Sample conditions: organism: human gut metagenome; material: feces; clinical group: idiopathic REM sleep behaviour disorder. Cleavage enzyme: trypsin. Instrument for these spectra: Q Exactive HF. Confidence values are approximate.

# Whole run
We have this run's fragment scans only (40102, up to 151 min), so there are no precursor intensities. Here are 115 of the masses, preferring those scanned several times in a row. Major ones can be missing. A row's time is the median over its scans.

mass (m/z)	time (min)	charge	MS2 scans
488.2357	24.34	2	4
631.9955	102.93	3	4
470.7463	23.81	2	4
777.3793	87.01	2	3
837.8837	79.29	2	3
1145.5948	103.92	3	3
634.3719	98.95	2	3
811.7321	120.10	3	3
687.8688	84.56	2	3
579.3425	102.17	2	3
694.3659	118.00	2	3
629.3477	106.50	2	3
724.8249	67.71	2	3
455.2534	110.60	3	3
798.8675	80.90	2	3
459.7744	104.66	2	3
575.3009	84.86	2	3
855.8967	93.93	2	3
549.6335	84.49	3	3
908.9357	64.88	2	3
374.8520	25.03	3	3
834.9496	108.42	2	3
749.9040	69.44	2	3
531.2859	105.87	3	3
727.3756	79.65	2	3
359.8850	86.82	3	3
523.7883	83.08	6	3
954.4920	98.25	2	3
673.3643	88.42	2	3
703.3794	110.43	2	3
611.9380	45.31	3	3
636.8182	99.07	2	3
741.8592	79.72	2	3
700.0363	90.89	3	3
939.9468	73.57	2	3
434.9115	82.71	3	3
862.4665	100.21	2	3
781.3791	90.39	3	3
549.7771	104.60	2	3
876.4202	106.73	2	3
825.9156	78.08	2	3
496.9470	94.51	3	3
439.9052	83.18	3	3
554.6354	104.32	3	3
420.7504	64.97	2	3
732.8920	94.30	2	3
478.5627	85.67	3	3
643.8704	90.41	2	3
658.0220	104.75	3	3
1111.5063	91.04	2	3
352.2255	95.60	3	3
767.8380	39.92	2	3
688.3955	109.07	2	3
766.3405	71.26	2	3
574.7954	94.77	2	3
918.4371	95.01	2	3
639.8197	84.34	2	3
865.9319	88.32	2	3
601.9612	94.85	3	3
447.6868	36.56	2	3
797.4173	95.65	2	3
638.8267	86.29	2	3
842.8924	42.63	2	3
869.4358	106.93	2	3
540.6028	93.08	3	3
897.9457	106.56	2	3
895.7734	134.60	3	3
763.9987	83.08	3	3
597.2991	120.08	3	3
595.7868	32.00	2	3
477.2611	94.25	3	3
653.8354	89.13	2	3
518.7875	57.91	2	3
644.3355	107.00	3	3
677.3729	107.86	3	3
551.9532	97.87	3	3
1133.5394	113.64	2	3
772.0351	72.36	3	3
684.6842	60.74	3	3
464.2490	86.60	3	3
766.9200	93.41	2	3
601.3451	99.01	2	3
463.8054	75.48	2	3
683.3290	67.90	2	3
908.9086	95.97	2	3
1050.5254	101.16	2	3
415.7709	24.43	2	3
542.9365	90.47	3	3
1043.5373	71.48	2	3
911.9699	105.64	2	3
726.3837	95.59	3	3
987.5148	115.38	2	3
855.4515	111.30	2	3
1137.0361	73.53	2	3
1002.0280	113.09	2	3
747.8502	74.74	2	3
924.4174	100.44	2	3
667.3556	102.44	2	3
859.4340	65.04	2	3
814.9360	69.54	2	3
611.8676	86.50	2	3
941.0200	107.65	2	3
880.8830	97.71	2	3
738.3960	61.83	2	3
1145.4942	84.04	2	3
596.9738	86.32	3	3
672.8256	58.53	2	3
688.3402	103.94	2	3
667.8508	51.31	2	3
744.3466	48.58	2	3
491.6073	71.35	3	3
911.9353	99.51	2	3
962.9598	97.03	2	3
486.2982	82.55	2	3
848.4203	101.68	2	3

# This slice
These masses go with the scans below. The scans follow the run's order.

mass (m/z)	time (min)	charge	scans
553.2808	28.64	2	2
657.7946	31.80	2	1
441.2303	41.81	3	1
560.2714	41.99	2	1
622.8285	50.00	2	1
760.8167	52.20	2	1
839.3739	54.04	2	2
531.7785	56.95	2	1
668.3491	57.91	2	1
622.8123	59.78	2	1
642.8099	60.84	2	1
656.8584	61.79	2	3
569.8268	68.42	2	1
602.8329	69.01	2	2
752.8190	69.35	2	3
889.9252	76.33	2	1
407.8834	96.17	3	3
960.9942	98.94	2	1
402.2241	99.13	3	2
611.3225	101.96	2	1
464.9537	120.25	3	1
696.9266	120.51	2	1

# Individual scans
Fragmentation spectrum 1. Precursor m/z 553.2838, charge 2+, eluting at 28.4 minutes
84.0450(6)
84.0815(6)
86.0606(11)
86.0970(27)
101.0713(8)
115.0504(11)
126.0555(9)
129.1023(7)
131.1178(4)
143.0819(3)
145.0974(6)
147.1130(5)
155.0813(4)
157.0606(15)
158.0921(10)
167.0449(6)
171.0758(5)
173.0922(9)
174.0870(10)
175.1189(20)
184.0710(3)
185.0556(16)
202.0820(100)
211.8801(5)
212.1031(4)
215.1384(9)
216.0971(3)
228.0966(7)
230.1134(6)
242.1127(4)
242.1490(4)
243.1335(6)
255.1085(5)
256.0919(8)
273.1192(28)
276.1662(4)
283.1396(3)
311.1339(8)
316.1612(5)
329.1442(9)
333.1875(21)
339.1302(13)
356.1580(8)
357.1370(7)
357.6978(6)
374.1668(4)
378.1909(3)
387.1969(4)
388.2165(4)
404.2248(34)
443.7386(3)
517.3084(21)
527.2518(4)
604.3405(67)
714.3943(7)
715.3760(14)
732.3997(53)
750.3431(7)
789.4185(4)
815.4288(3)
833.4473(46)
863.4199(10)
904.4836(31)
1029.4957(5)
Possible identities:
  SNATQSLAGTR, 0.99
Marked peaks: 84.0450: immonium Q-NH3, 86.0970: immonium L/I, 101.0713: immonium Q, 145.0974: int AT-CO, 155.0813: int AT-H2O, 158.0921: y1-NH3, 173.0922: int AT, 174.0870: a2, 175.1189: y1, 184.0710: b2-H2O, 185.0556: b2-NH3, 202.0820: b2, 212.1031: int TQ-H2O, 216.0971: int QS, 230.1134: int TQ, 242.1490: int LAG, 255.1085: b3-H2O, 256.0919: b3-NH3, 273.1192: b3, 276.1662: y2, 316.1612: y3-NH3, 333.1875: y3, 356.1580: b4-H2O, 357.1370: b4-NH3, 357.6978: y7-H2O²⁺, 374.1668: b4, 387.1969: y4-NH3, 404.2248: y4, 443.7386: y9-H2O²⁺, 517.3084: y5, 604.3405: y6, 714.3943: y7-H2O, 715.3760: y7-NH3, 732.3997: y7, 815.4288: y8-H2O, 833.4473: y8, 904.4836: y9

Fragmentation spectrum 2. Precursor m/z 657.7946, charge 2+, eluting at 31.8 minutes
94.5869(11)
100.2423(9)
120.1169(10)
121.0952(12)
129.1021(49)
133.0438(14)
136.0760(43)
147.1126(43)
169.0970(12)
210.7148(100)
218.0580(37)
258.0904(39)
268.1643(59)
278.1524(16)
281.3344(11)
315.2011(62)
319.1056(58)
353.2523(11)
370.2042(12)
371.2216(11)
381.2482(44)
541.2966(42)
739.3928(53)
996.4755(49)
Possible identities:
  C[Carbamidomethyl]GTPC[Carbamidomethyl]PTPEPAK, 0.99
Marked peaks: 129.1021: y1-H2O, 133.0438: a1, 147.1126: y1, 169.0970: int PA, 218.0580: b2, 258.0904: int PC[Carbamidomethyl], 315.2011: y3, 319.1056: b3, 370.2042: y7²⁺, 541.2966: y5, 739.3928: y7, 996.4755: y9

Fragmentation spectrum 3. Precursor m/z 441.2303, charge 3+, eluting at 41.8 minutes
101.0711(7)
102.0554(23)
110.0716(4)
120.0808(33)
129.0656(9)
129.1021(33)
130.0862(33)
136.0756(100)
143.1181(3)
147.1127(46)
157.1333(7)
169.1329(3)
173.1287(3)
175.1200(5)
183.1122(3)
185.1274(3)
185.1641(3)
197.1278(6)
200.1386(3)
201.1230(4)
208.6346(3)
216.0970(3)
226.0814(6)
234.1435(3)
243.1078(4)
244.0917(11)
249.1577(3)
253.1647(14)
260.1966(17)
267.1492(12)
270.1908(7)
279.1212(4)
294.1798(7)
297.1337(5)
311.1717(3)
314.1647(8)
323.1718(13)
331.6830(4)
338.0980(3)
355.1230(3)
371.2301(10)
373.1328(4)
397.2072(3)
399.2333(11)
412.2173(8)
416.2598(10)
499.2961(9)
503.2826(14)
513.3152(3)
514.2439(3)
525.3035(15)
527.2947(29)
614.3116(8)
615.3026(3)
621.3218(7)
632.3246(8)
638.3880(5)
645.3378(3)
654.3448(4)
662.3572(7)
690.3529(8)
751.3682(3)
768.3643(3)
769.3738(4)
Possible identities:
  LREQYENEIK, 0.95
Marked peaks: 101.0711: immonium Q, 102.0554: immonium E, 129.1021: y1-H2O, 130.0862: y1-NH3, 136.0756: immonium Y, 147.1127: y1, 216.0970: int EN-CO, 226.0814: int EN-H2O, 244.0917: int EN, 253.1647: b2-NH3, 260.1966: y2, 270.1908: b2, 355.1230: int ENE-H2O, 371.2301: y3-H2O, 373.1328: int ENE, 399.2333: b3, 499.2961: a4, 503.2826: y4, 527.2947: b4, 614.3116: y5-H2O, 615.3026: y5-NH3, 632.3246: y5, 662.3572: a5, 690.3529: b5

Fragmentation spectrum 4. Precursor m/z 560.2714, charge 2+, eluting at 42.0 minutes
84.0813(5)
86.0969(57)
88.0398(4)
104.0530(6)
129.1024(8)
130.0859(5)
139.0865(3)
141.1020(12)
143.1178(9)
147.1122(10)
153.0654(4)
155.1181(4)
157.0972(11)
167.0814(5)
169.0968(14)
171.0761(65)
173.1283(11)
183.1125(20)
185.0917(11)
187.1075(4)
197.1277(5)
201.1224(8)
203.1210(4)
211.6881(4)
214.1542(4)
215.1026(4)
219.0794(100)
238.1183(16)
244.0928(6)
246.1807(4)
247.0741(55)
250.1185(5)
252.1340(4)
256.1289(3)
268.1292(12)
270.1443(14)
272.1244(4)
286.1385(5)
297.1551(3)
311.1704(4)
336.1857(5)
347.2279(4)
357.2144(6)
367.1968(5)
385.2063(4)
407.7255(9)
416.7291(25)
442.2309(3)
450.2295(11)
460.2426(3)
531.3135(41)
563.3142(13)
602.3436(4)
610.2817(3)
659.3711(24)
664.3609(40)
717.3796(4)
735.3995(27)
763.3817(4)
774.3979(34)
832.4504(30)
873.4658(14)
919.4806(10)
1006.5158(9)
Possible identities:
  DMVDGAPSTVK, 0.99
Marked peaks: 84.0813: immonium K-NH3, 88.0398: a1, 104.0530: immonium M, 129.1024: y1-H2O, 130.0859: y1-NH3, 147.1122: y1, 219.0794: a2, 238.1183: int APS-H2O, 244.0928: int DGA, 246.1807: y2, 247.0741: b2, 256.1289: int APS, 268.1292: int PST-H2O, 272.1244: int VDG, 286.1385: int PST, 347.2279: y3, 385.2063: int PSTV, 531.3135: y5, 602.3436: y6, 659.3711: y7, 774.3979: y8, 873.4658: y9

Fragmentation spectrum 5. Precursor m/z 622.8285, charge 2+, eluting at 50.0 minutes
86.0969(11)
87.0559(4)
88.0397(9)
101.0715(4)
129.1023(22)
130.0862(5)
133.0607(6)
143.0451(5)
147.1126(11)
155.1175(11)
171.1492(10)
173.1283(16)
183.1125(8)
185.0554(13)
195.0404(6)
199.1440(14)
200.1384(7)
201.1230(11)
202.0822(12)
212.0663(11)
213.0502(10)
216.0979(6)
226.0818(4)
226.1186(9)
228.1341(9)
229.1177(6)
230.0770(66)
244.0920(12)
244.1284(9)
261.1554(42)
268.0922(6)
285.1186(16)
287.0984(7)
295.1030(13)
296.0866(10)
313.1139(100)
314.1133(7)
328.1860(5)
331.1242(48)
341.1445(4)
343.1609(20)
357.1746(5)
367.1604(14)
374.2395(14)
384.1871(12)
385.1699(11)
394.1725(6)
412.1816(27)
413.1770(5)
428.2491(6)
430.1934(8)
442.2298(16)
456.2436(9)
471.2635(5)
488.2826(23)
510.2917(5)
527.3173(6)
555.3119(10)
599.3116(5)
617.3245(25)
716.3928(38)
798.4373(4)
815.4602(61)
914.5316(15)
Possible identities:
  DNTVVVENINK, 0.99
Marked peaks: 86.0969: immonium L/I, 87.0559: immonium N, 88.0397: a1, 129.1023: y1-H2O, 130.0862: y1-NH3, 147.1126: y1, 171.1492: int VV-CO, 173.1283: int TV-CO, 183.1125: int TV-H2O, 199.1440: int VV, 200.1384: int NI-CO, 201.1230: int TV, 202.0822: a2, 212.0663: b2-H2O, 213.0502: b2-NH3, 216.0979: int NT, 226.0818: int EN-H2O, 228.1341: int NI, 229.1177: int VE, 230.0770: b2, 244.0920: int EN, 244.1284: y2-NH3, 261.1554: y2, 313.1139: b3-H2O, 328.1860: int VVE, 331.1242: b3, 343.1609: int VEN, 357.1746: int ENI, 374.2395: y3, 412.1816: b4-H2O, 430.1934: b4, 442.2298: int VVEN, 456.2436: int VENI, 488.2826: y4, 599.3116: y5-H2O, 617.3245: y5, 716.3928: y6, 798.4373: y7-NH3, 815.4602: y7, 914.5316: y8

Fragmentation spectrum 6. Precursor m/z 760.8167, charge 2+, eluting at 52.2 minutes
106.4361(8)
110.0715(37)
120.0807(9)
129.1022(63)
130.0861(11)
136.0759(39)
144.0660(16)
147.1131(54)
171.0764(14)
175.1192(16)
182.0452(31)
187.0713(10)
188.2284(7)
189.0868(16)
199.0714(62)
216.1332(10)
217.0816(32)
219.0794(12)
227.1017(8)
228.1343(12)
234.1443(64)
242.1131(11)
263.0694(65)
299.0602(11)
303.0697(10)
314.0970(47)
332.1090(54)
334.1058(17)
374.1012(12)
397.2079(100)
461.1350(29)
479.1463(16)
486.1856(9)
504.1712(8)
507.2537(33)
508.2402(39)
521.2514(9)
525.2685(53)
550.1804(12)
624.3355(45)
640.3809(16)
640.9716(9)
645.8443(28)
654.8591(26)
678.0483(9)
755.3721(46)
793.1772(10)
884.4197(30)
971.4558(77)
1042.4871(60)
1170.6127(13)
Possible identities: no peptide assigned

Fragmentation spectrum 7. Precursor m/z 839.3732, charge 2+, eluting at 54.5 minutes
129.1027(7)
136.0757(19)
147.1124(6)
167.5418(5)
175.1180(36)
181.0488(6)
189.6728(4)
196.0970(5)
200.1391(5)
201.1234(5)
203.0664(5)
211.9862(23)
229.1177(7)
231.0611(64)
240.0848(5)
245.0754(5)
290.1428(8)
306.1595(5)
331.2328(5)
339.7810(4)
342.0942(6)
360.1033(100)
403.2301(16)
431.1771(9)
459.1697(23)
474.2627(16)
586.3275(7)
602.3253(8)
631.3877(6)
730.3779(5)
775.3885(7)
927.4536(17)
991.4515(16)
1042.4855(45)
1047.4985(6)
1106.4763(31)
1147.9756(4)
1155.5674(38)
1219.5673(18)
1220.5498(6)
Possible identities:
  DDEVIDNM[Oxidation]QQALDR, 0.99
Marked peaks: 175.1180: y1, 201.1234: int EV-CO, 203.0664: a2, 229.1177: int EV, 231.0611: b2, 245.0754: int DE, 290.1428: y2, 342.0942: b3-H2O, 360.1033: b3, 403.2301: y3, 431.1771: a4, 459.1697: b4, 474.2627: y4, 602.3253: y5, 730.3779: y6, 927.4536: y8-CH4SO, 991.4515: y8, 1042.4855: y9-CH4SO, 1106.4763: y9, 1155.5674: y10-CH4SO, 1219.5673: y10

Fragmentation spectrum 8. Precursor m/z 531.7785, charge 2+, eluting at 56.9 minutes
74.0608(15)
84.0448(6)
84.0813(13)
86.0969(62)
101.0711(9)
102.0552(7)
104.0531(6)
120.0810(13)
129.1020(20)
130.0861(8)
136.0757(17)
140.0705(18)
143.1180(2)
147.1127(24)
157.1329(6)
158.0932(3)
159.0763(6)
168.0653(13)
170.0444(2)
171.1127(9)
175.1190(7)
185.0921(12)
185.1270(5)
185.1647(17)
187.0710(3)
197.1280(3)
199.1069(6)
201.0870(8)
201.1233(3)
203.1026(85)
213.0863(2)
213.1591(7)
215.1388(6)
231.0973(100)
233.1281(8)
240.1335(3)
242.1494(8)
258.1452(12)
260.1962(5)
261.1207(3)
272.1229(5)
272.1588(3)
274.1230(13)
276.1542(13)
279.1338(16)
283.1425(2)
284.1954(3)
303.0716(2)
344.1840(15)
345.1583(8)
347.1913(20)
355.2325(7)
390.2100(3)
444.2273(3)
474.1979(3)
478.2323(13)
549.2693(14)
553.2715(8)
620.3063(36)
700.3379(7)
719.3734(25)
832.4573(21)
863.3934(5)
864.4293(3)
Possible identities:
  TELVAAMAKE, 0.99
Marked peaks: 74.0608: a1, 84.0448: immonium E-H2O, 84.0813: immonium K-NH3, 86.0969: immonium L/I, 102.0552: immonium E, 104.0531: immonium M, 143.1180: int VA-CO, 171.1127: int VA, 185.1647: int LV-CO, 203.1026: a2, 213.0863: b2-H2O, 213.1591: int LV, 231.0973: b2, 242.1494: int VAA, 258.1452: y2-H2O, 274.1230: int AAM, 276.1542: y2, 284.1954: int LVA, 344.1840: b3, 345.1583: int AAMA, 347.1913: y3, 355.2325: int LVAA, 478.2323: y4, 549.2693: y5, 620.3063: y6, 719.3734: y7, 832.4573: y8

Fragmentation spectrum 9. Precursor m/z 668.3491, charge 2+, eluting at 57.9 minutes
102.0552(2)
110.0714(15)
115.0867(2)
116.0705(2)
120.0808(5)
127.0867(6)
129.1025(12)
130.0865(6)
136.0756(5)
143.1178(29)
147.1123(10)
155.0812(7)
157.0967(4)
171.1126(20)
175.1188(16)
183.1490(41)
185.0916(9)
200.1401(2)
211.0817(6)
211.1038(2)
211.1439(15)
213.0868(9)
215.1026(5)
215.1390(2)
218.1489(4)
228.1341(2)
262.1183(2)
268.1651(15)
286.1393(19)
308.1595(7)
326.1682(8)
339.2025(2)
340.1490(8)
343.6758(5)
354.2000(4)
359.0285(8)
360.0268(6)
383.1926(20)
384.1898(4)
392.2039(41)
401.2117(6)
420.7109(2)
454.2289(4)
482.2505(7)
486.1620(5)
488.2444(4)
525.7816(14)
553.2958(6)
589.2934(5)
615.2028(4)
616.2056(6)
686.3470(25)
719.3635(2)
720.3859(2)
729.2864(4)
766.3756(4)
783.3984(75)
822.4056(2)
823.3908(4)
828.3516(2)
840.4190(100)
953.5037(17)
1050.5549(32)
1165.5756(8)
Possible identities:
  AVDPLGPPTSPER, 0.99
Marked peaks: 102.0552: immonium E, 127.0867: int GP-CO, 143.1178: a2, 155.0812: int GP, 157.0967: int SP-CO, 171.1126: b2, 175.1188: y1, 183.1490: int PL-CO, 185.0916: int SP, 211.1439: int PL, 213.0868: int DP, 215.1026: int VD, 268.1651: int PLG, 286.1393: b3, 326.1682: int DPL, 343.6758: y6²⁺, 383.1926: b4, 384.1898: y3-NH3, 392.2039: y7²⁺, 401.2117: y3, 420.7109: y8²⁺, 488.2444: y4, 525.7816: y10²⁺, 553.2958: b6, 589.2934: y5, 686.3470: y6, 766.3756: y7-NH3, 783.3984: y7, 822.4056: y8-H2O, 823.3908: y8-NH3, 840.4190: y8, 953.5037: y9, 1050.5549: y10, 1165.5756: y11

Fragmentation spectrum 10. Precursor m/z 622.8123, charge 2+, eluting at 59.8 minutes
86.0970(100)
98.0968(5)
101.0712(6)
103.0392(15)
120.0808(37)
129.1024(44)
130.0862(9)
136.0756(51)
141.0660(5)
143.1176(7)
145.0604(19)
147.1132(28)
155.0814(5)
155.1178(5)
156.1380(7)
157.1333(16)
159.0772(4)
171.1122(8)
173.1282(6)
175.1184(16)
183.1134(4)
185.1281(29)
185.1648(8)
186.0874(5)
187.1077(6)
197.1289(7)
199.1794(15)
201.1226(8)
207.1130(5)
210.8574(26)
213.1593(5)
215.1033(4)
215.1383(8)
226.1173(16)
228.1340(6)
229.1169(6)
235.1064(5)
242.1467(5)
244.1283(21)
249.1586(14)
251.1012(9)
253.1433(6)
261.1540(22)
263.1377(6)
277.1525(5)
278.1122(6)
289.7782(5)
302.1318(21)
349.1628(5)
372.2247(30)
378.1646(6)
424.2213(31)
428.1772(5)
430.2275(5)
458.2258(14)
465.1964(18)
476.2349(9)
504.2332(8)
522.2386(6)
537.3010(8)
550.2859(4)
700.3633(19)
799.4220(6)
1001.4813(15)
Possible identities: no peptide assigned

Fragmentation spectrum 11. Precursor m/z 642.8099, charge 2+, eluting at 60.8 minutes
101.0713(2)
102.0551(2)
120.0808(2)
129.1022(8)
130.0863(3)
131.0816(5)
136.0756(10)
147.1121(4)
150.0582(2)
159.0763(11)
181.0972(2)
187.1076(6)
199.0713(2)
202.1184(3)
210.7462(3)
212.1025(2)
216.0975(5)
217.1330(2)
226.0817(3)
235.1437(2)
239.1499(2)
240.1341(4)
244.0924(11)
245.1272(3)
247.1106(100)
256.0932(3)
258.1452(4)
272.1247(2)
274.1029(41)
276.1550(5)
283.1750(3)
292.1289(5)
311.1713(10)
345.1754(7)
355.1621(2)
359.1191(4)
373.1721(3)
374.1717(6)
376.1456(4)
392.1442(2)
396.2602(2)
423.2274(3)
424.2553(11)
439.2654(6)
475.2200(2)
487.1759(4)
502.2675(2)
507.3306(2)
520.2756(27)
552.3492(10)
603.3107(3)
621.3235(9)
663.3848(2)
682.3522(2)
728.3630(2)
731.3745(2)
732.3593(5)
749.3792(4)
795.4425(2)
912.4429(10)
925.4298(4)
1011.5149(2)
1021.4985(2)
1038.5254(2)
Possible identities:
  TGDVYQTPFEK, 0.99
Marked peaks: 101.0713: immonium Q, 102.0551: immonium E, 120.0808: immonium F, 129.1022: y1-H2O, 130.0863: y1-NH3, 131.0816: a2, 136.0756: immonium Y, 147.1121: y1, 159.0763: b2, 217.1330: int PF-CO, 245.1272: int PF, 256.0932: b3-H2O, 258.1452: y2-H2O, 272.1247: int GDV, 274.1029: b3, 276.1550: y2, 292.1289: int YQ, 345.1754: a4, 355.1621: b4-H2O, 373.1721: b4, 374.1717: int PFE, 423.2274: y3, 475.2200: int TPFE, 502.2675: y4-H2O, 520.2756: y4, 603.3107: y5-H2O, 621.3235: y5, 731.3745: y6-H2O, 732.3593: y6-NH3, 749.3792: y6, 912.4429: y7, 1011.5149: y8

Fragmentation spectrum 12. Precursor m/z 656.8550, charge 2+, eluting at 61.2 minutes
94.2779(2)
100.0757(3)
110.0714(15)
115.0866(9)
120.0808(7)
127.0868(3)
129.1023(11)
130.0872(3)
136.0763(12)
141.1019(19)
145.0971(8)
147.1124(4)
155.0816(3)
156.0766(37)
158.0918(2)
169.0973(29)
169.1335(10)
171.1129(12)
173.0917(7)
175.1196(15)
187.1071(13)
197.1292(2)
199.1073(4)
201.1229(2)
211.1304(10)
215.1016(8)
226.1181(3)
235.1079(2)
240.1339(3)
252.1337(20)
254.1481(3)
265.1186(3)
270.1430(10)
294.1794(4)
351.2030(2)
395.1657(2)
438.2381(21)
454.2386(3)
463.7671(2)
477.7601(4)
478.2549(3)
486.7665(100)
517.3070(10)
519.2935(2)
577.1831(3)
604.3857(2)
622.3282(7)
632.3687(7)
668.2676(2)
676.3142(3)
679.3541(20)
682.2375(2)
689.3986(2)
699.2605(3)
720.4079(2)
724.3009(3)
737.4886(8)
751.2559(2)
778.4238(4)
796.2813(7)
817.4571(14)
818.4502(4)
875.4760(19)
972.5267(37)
Possible identities:
  ATPAPPVGPALGQH, 0.99
Marked peaks: 110.0714: immonium H, 141.1019: int PA-CO, 145.0971: a2, 155.0816: b2-H2O, 156.0766: y1, 169.0973: int PA, 169.1335: int PV-CO, 171.1129: int LG, 173.0917: b2, 197.1292: int PV, 199.1073: int TP, 226.1181: int GPA, 252.1337: b3-H2O, 254.1481: int PVG, 270.1430: b3, 294.1794: int PPV, 351.2030: int PPVG, 438.2381: b5, 454.2386: y4, 478.2549: y10-NH3²⁺, 486.7665: y10²⁺, 519.2935: int PAPPVG, 622.3282: y6, 679.3541: y7, 778.4238: y8, 875.4760: y9, 972.5267: y10

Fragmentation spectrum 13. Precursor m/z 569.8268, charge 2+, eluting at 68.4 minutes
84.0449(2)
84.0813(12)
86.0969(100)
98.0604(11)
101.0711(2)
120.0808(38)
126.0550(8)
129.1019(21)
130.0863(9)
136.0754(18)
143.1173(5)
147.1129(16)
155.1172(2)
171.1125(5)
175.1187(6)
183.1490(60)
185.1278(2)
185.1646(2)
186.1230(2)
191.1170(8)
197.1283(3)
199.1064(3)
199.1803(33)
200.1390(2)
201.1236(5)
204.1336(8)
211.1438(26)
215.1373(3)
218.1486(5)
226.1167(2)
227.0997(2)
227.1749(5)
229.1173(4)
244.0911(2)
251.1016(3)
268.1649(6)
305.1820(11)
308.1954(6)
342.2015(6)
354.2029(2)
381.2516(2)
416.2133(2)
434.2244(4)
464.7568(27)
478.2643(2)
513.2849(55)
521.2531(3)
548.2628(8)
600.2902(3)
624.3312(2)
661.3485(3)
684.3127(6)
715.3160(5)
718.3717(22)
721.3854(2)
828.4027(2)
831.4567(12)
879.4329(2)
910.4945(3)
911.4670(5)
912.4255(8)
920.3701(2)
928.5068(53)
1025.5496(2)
Possible identities:
  LPPLGLNETGK, 0.99
Marked peaks: 84.0449: immonium E-H2O, 84.0813: immonium K-NH3, 86.0969: immonium L/I, 129.1019: y1-H2O, 130.0863: y1-NH3, 143.1173: int LG-CO, 147.1129: y1, 171.1125: int LG, 183.1490: a2, 186.1230: y2-H2O, 204.1336: y2, 211.1438: b2, 244.0911: int NE, 268.1649: int PLG, 305.1820: y3, 308.1954: b3, 381.2516: int PLGL, 416.2133: y4-H2O, 434.2244: y4, 464.7568: y9²⁺, 513.2849: y10²⁺, 548.2628: y5, 624.3312: int PLGLNE, 661.3485: y6, 718.3717: y7, 831.4567: y8, 910.4945: y9-H2O, 928.5068: y9, 1025.5496: y10

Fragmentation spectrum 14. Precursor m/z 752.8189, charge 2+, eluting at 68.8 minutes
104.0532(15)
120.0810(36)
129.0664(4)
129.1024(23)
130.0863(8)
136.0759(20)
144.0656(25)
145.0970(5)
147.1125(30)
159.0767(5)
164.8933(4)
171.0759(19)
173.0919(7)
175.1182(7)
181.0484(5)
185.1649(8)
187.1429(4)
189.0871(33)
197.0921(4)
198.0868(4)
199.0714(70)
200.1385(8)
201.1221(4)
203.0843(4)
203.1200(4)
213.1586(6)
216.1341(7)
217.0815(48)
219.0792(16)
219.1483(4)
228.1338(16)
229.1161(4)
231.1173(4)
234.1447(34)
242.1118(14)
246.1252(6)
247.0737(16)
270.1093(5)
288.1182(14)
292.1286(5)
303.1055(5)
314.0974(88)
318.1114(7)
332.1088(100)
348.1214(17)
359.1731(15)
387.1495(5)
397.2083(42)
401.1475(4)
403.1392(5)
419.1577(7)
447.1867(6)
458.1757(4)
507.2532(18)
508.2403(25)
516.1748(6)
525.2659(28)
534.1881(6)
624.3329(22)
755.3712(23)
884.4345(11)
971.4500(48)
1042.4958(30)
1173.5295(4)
Possible identities: no peptide assigned

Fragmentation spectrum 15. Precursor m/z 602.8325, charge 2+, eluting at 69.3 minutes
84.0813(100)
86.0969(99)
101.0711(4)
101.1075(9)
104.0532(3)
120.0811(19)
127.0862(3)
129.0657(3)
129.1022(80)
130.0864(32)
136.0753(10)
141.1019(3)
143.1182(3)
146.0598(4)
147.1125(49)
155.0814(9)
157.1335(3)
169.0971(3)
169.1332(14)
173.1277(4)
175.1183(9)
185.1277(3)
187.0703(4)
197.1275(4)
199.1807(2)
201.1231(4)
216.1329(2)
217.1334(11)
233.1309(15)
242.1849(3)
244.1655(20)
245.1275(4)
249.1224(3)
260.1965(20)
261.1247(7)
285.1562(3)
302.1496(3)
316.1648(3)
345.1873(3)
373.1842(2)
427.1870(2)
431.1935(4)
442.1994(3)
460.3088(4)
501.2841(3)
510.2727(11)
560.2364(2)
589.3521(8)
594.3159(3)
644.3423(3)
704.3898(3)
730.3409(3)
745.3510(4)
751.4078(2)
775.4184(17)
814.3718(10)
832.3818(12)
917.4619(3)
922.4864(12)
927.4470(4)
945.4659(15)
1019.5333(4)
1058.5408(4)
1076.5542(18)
Possible identities:
  KGPFADESLLK, 0.99
Marked peaks: 84.0813: immonium K-NH3, 86.0969: immonium L/I, 101.1075: a1, 120.0811: immonium F, 127.0862: int GP-CO, 129.1022: y1-H2O, 130.0864: y1-NH3, 147.1125: y1, 155.0814: int GP, 169.0971: b2-NH3, 173.1277: int SL-CO, 187.0703: int AD, 201.1231: int SL, 217.1334: int PF-CO, 242.1849: y2-H2O, 245.1275: int PF, 260.1965: y2, 302.1496: int GPF, 316.1648: int PFA, 373.1842: b7²⁺, 431.1935: int PFAD, 460.3088: y4, 501.2841: b5, 510.2727: y9²⁺, 560.2364: int PFADE, 589.3521: y5, 594.3159: p-NH3²⁺, 704.3898: y6, 745.3510: b7, 775.4184: y7, 814.3718: b8-H2O, 832.3818: b8, 922.4864: y8, 927.4470: b9-H2O, 945.4659: b9, 1019.5333: y9, 1058.5408: b10, 1076.5542: y10

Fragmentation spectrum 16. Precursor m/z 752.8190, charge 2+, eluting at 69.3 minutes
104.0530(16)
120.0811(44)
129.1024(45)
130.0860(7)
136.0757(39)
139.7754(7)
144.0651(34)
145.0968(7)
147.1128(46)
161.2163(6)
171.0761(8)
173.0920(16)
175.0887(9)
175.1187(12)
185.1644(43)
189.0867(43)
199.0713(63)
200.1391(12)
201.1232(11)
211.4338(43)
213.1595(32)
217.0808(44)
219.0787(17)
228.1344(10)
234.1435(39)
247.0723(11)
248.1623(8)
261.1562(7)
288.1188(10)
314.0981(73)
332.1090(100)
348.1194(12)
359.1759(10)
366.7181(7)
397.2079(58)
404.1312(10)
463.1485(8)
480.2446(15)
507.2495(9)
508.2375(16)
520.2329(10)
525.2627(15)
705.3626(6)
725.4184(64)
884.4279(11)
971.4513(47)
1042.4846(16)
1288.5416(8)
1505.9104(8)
Possible identities: none found

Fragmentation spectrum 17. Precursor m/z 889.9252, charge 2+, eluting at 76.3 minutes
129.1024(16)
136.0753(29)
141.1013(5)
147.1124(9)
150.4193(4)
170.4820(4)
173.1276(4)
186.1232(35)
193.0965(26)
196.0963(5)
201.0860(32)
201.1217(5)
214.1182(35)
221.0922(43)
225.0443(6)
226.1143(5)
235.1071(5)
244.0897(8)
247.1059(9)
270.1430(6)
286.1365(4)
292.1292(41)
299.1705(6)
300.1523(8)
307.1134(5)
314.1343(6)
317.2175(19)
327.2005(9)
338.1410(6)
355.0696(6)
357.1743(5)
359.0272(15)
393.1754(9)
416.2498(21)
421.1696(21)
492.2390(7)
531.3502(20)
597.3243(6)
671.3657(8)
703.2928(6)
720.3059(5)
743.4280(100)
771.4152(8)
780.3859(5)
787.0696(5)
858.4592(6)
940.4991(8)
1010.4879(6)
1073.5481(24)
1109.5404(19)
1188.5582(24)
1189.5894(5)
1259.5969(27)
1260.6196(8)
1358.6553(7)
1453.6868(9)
Possible identities:
  GYAEVADGSADPDTLGIK, 0.99
Marked peaks: 129.1024: y1-H2O, 136.0753: immonium Y, 147.1124: y1, 193.0965: a2, 201.0860: int AE, 221.0922: b2, 235.1071: int YA, 286.1365: int VAD, 292.1292: b3, 300.1523: int AEV, 314.1343: int PDT, 317.2175: y3, 393.1754: a4, 421.1696: b4, 531.3502: y5, 597.3243: int PDTLGI, 743.4280: y7, 858.4592: y8, 1073.5481: y11, 1188.5582: y12, 1259.5969: y13, 1358.6553: y14

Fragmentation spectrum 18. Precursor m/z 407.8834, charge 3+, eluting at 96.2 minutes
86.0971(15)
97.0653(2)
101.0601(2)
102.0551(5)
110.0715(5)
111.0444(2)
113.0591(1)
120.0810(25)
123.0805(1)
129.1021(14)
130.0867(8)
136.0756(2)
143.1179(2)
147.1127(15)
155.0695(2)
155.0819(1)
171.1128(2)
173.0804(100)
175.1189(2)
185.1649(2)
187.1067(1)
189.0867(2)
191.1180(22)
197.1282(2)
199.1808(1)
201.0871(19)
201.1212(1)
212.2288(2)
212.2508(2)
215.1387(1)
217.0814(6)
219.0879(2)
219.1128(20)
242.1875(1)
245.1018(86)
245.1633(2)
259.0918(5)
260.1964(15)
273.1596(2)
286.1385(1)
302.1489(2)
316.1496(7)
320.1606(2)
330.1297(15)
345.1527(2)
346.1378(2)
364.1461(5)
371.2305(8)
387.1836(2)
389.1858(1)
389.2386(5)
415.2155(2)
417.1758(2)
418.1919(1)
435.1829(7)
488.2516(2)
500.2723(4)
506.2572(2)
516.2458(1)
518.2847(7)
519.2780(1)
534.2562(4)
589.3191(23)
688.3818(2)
Possible identities:
  AFTDVVAEELK, 0.99
Marked peaks: 86.0971: immonium L/I, 102.0551: immonium E, 120.0810: immonium F, 129.1021: y1-H2O, 130.0867: y1-NH3, 147.1127: y1, 191.1180: a2, 219.1128: b2, 242.1875: y2-H2O, 260.1964: y2, 302.1489: b3-H2O, 316.1496: int TDV, 320.1606: b3, 330.1297: int AEE, 371.2305: y3-H2O, 389.2386: y3, 415.2155: int TDVV, 417.1758: b4-H2O, 435.1829: b4, 500.2723: y4-H2O, 506.2572: a5, 516.2458: b5-H2O, 518.2847: y4, 534.2562: b5, 589.3191: y5, 688.3818: y6

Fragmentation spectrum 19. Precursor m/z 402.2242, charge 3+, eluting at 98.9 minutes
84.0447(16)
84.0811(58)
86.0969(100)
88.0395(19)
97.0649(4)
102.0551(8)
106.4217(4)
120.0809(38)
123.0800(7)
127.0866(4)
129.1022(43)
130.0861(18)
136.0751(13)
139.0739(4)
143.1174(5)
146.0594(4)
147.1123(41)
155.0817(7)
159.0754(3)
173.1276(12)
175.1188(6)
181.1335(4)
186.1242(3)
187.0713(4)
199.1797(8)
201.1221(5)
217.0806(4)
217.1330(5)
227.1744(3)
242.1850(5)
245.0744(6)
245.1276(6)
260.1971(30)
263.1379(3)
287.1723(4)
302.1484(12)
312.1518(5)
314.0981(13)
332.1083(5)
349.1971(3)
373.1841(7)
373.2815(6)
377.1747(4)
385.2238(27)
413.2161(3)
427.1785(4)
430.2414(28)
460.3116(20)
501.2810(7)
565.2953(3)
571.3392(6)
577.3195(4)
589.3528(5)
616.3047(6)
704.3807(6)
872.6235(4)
Same neutral mass as scan 15, at another charge, but 30 min later. Recurring here: that scan's b5, b7²⁺, y1, y2, y4, y5 and y6.
Possible identities:
  KGPFADESLLK, 0.99
Marked peaks: 84.0447: immonium E-H2O, 84.0811: immonium K-NH3, 86.0969: immonium L/I, 88.0395: immonium D, 102.0551: immonium E, 120.0809: immonium F, 127.0866: int GP-CO, 129.1022: y1-H2O, 130.0861: y1-NH3, 147.1123: y1, 155.0817: int GP, 159.0754: int AD-CO, 173.1276: int SL-CO, 186.1242: b2, 187.0713: int AD, 199.1797: int LL-CO, 201.1221: int SL, 217.0806: int ES, 217.1330: int PF-CO, 227.1744: int LL, 242.1850: y2-H2O, 245.0744: int DE, 245.1276: int PF, 260.1971: y2, 302.1484: int GPF, 314.0981: int DES-H2O, 332.1083: int DES, 373.1841: b7²⁺, 373.2815: y3, 413.2161: b4-NH3, 430.2414: b4, 460.3116: y4, 501.2810: b5, 571.3392: y5-H2O, 589.3528: y5, 616.3047: b6, 704.3807: y6

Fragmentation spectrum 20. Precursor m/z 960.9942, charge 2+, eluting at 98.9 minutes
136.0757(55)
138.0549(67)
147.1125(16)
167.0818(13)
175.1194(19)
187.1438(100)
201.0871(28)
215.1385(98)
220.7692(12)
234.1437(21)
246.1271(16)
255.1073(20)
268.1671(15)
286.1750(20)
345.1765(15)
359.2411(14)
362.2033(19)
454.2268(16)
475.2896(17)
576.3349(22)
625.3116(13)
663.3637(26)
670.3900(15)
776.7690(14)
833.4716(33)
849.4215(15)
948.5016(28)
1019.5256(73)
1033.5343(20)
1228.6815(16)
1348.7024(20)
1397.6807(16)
Possible identities:
  TLAEGTDTLADGLSTLQSK, 0.99
Marked peaks: 147.1125: y1, 187.1438: a2, 201.0871: int AE, 215.1385: b2, 234.1437: y2, 268.1671: b3-H2O, 286.1750: b3, 345.1765: y3-NH3, 362.2033: y3, 454.2268: b5-H2O, 475.2896: y4, 576.3349: y5, 663.3637: y6, 833.4716: y8, 948.5016: y9, 1019.5256: y10, 1348.7024: y13

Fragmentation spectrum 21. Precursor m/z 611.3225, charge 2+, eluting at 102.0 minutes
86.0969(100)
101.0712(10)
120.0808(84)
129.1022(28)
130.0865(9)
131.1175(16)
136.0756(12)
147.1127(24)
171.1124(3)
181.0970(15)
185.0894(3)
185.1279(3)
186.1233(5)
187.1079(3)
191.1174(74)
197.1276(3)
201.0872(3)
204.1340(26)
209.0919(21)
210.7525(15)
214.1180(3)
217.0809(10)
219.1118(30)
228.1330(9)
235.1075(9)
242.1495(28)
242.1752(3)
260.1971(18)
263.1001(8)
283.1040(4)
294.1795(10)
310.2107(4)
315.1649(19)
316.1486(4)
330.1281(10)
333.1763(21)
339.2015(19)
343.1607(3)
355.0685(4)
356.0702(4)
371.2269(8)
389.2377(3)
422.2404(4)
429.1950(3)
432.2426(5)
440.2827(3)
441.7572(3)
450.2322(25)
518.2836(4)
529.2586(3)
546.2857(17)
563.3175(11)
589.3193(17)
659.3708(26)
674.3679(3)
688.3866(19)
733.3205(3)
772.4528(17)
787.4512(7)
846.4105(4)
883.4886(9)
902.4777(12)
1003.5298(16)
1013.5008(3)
Same neutral mass as scan 18, at another charge, but 6 min later. Recurring here: that scan's b2, y1, y2, y3, y4, y5 and y6.
Possible identities:
  AFTDVVAEELK, 0.99
Marked peaks: 86.0969: immonium L/I, 120.0808: immonium F, 129.1022: y1-H2O, 130.0865: y1-NH3, 147.1127: y1, 171.1124: int VA, 191.1174: a2, 201.0872: int AE, 217.0809: int TD, 219.1118: b2, 260.1971: y2, 316.1486: int TDV, 330.1281: int AEE, 371.2269: y3-H2O, 389.2377: y3, 429.1950: int VAEE, 518.2836: y4, 589.3193: y5, 688.3866: y6, 787.4512: y7, 902.4777: y8, 1003.5298: y9

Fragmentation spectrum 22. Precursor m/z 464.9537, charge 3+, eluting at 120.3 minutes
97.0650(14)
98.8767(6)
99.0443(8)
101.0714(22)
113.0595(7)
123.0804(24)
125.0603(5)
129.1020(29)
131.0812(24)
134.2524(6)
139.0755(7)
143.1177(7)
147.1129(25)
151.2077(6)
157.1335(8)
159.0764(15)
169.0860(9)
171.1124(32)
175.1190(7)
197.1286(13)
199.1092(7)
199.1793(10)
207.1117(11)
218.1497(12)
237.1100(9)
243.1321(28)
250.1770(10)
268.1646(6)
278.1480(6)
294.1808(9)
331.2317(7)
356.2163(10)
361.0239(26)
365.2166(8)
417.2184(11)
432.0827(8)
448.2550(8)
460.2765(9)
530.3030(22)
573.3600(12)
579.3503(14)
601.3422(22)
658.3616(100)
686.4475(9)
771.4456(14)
Possible identities:
  TPPVAIQLLELAK, 0.99
Marked peaks: 101.0714: immonium Q, 129.1020: y1-H2O, 147.1129: y1, 171.1124: a2, 199.1092: b2, 218.1497: y2, 268.1646: a3, 278.1480: b3-H2O, 294.1808: int PPV, 331.2317: y3, 356.2163: int LLE, 365.2166: int PPVA, 448.2550: b5-H2O, 460.2765: y4, 573.3600: y5, 579.3503: b6, 686.4475: y6

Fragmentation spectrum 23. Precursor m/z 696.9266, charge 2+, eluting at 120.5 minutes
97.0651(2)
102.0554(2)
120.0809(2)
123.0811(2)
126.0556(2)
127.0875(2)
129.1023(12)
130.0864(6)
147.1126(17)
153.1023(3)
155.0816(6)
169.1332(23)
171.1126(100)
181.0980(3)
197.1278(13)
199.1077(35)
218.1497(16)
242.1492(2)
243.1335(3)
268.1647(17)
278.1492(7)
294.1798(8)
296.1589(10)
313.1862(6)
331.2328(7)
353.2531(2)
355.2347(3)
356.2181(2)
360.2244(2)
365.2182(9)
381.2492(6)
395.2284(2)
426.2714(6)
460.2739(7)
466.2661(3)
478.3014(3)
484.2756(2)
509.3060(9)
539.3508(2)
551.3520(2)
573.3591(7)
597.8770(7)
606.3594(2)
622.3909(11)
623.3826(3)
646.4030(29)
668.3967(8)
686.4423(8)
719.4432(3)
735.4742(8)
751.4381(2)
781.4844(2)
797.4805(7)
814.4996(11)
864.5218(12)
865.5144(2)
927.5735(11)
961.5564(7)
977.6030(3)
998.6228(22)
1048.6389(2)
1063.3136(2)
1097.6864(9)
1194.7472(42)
Same neutral mass as scan 22, at another charge and at about the same time. Recurring here: that scan's b2, y1, y2, y3, y4, y5 and y6.
Possible identities:
  TPPVAIQLLELAK, 0.99
Marked peaks: 102.0554: immonium E, 129.1023: y1-H2O, 130.0864: y1-NH3, 147.1126: y1, 169.1332: int PV-CO, 171.1126: a2, 181.0980: b2-H2O, 197.1278: int PV, 199.1077: b2, 218.1497: y2, 242.1492: int IQ, 243.1335: int LE, 268.1647: a3, 278.1492: b3-H2O, 294.1798: int PPV, 296.1589: b3, 313.1862: int AIQ, 331.2328: y3, 355.2347: int IQL, 356.2181: int LLE, 365.2182: int PPVA, 381.2492: int PVAI, 395.2284: b4, 426.2714: int AIQL, 460.2739: y4, 466.2661: b5, 478.3014: int PPVAI, 484.2756: int QLLE, 509.3060: int PVAIQ, 573.3591: y5, 597.8770: y11²⁺, 606.3594: int PPVAIQ, 622.3909: int PVAIQL, 646.4030: y12²⁺, 686.4423: y6, 797.4805: y7-NH3, 814.4996: y7, 998.6228: y9, 1097.6864: y10, 1194.7472: y11

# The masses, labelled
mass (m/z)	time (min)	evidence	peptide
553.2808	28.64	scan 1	SNATQSLAGTR
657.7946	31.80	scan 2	C[Carbamidomethyl]GTPC[Carbamidomethyl]PTPEPAK
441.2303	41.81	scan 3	LREQYENEIK
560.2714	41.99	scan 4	DMVDGAPSTVK
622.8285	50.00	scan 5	DNTVVVENINK
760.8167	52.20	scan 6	unknown
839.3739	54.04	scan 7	DDEVIDNM[Oxidation]QQALDR
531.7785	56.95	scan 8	TELVAAMAKE
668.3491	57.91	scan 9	AVDPLGPPTSPER
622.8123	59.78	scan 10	unknown
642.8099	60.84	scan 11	TGDVYQTPFEK
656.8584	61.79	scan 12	ATPAPPVGPALGQH
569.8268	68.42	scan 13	LPPLGLNETGK
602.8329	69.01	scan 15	KGPFADESLLK
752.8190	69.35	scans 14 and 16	unknown
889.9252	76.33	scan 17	GYAEVADGSADPDTLGIK
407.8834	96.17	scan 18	AFTDVVAEELK
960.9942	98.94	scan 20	TLAEGTDTLADGLSTLQSK
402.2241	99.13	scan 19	KGPFADESLLK
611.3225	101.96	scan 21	AFTDVVAEELK
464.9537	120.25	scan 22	TPPVAIQLLELAK
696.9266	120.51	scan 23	TPPVAIQLLELAK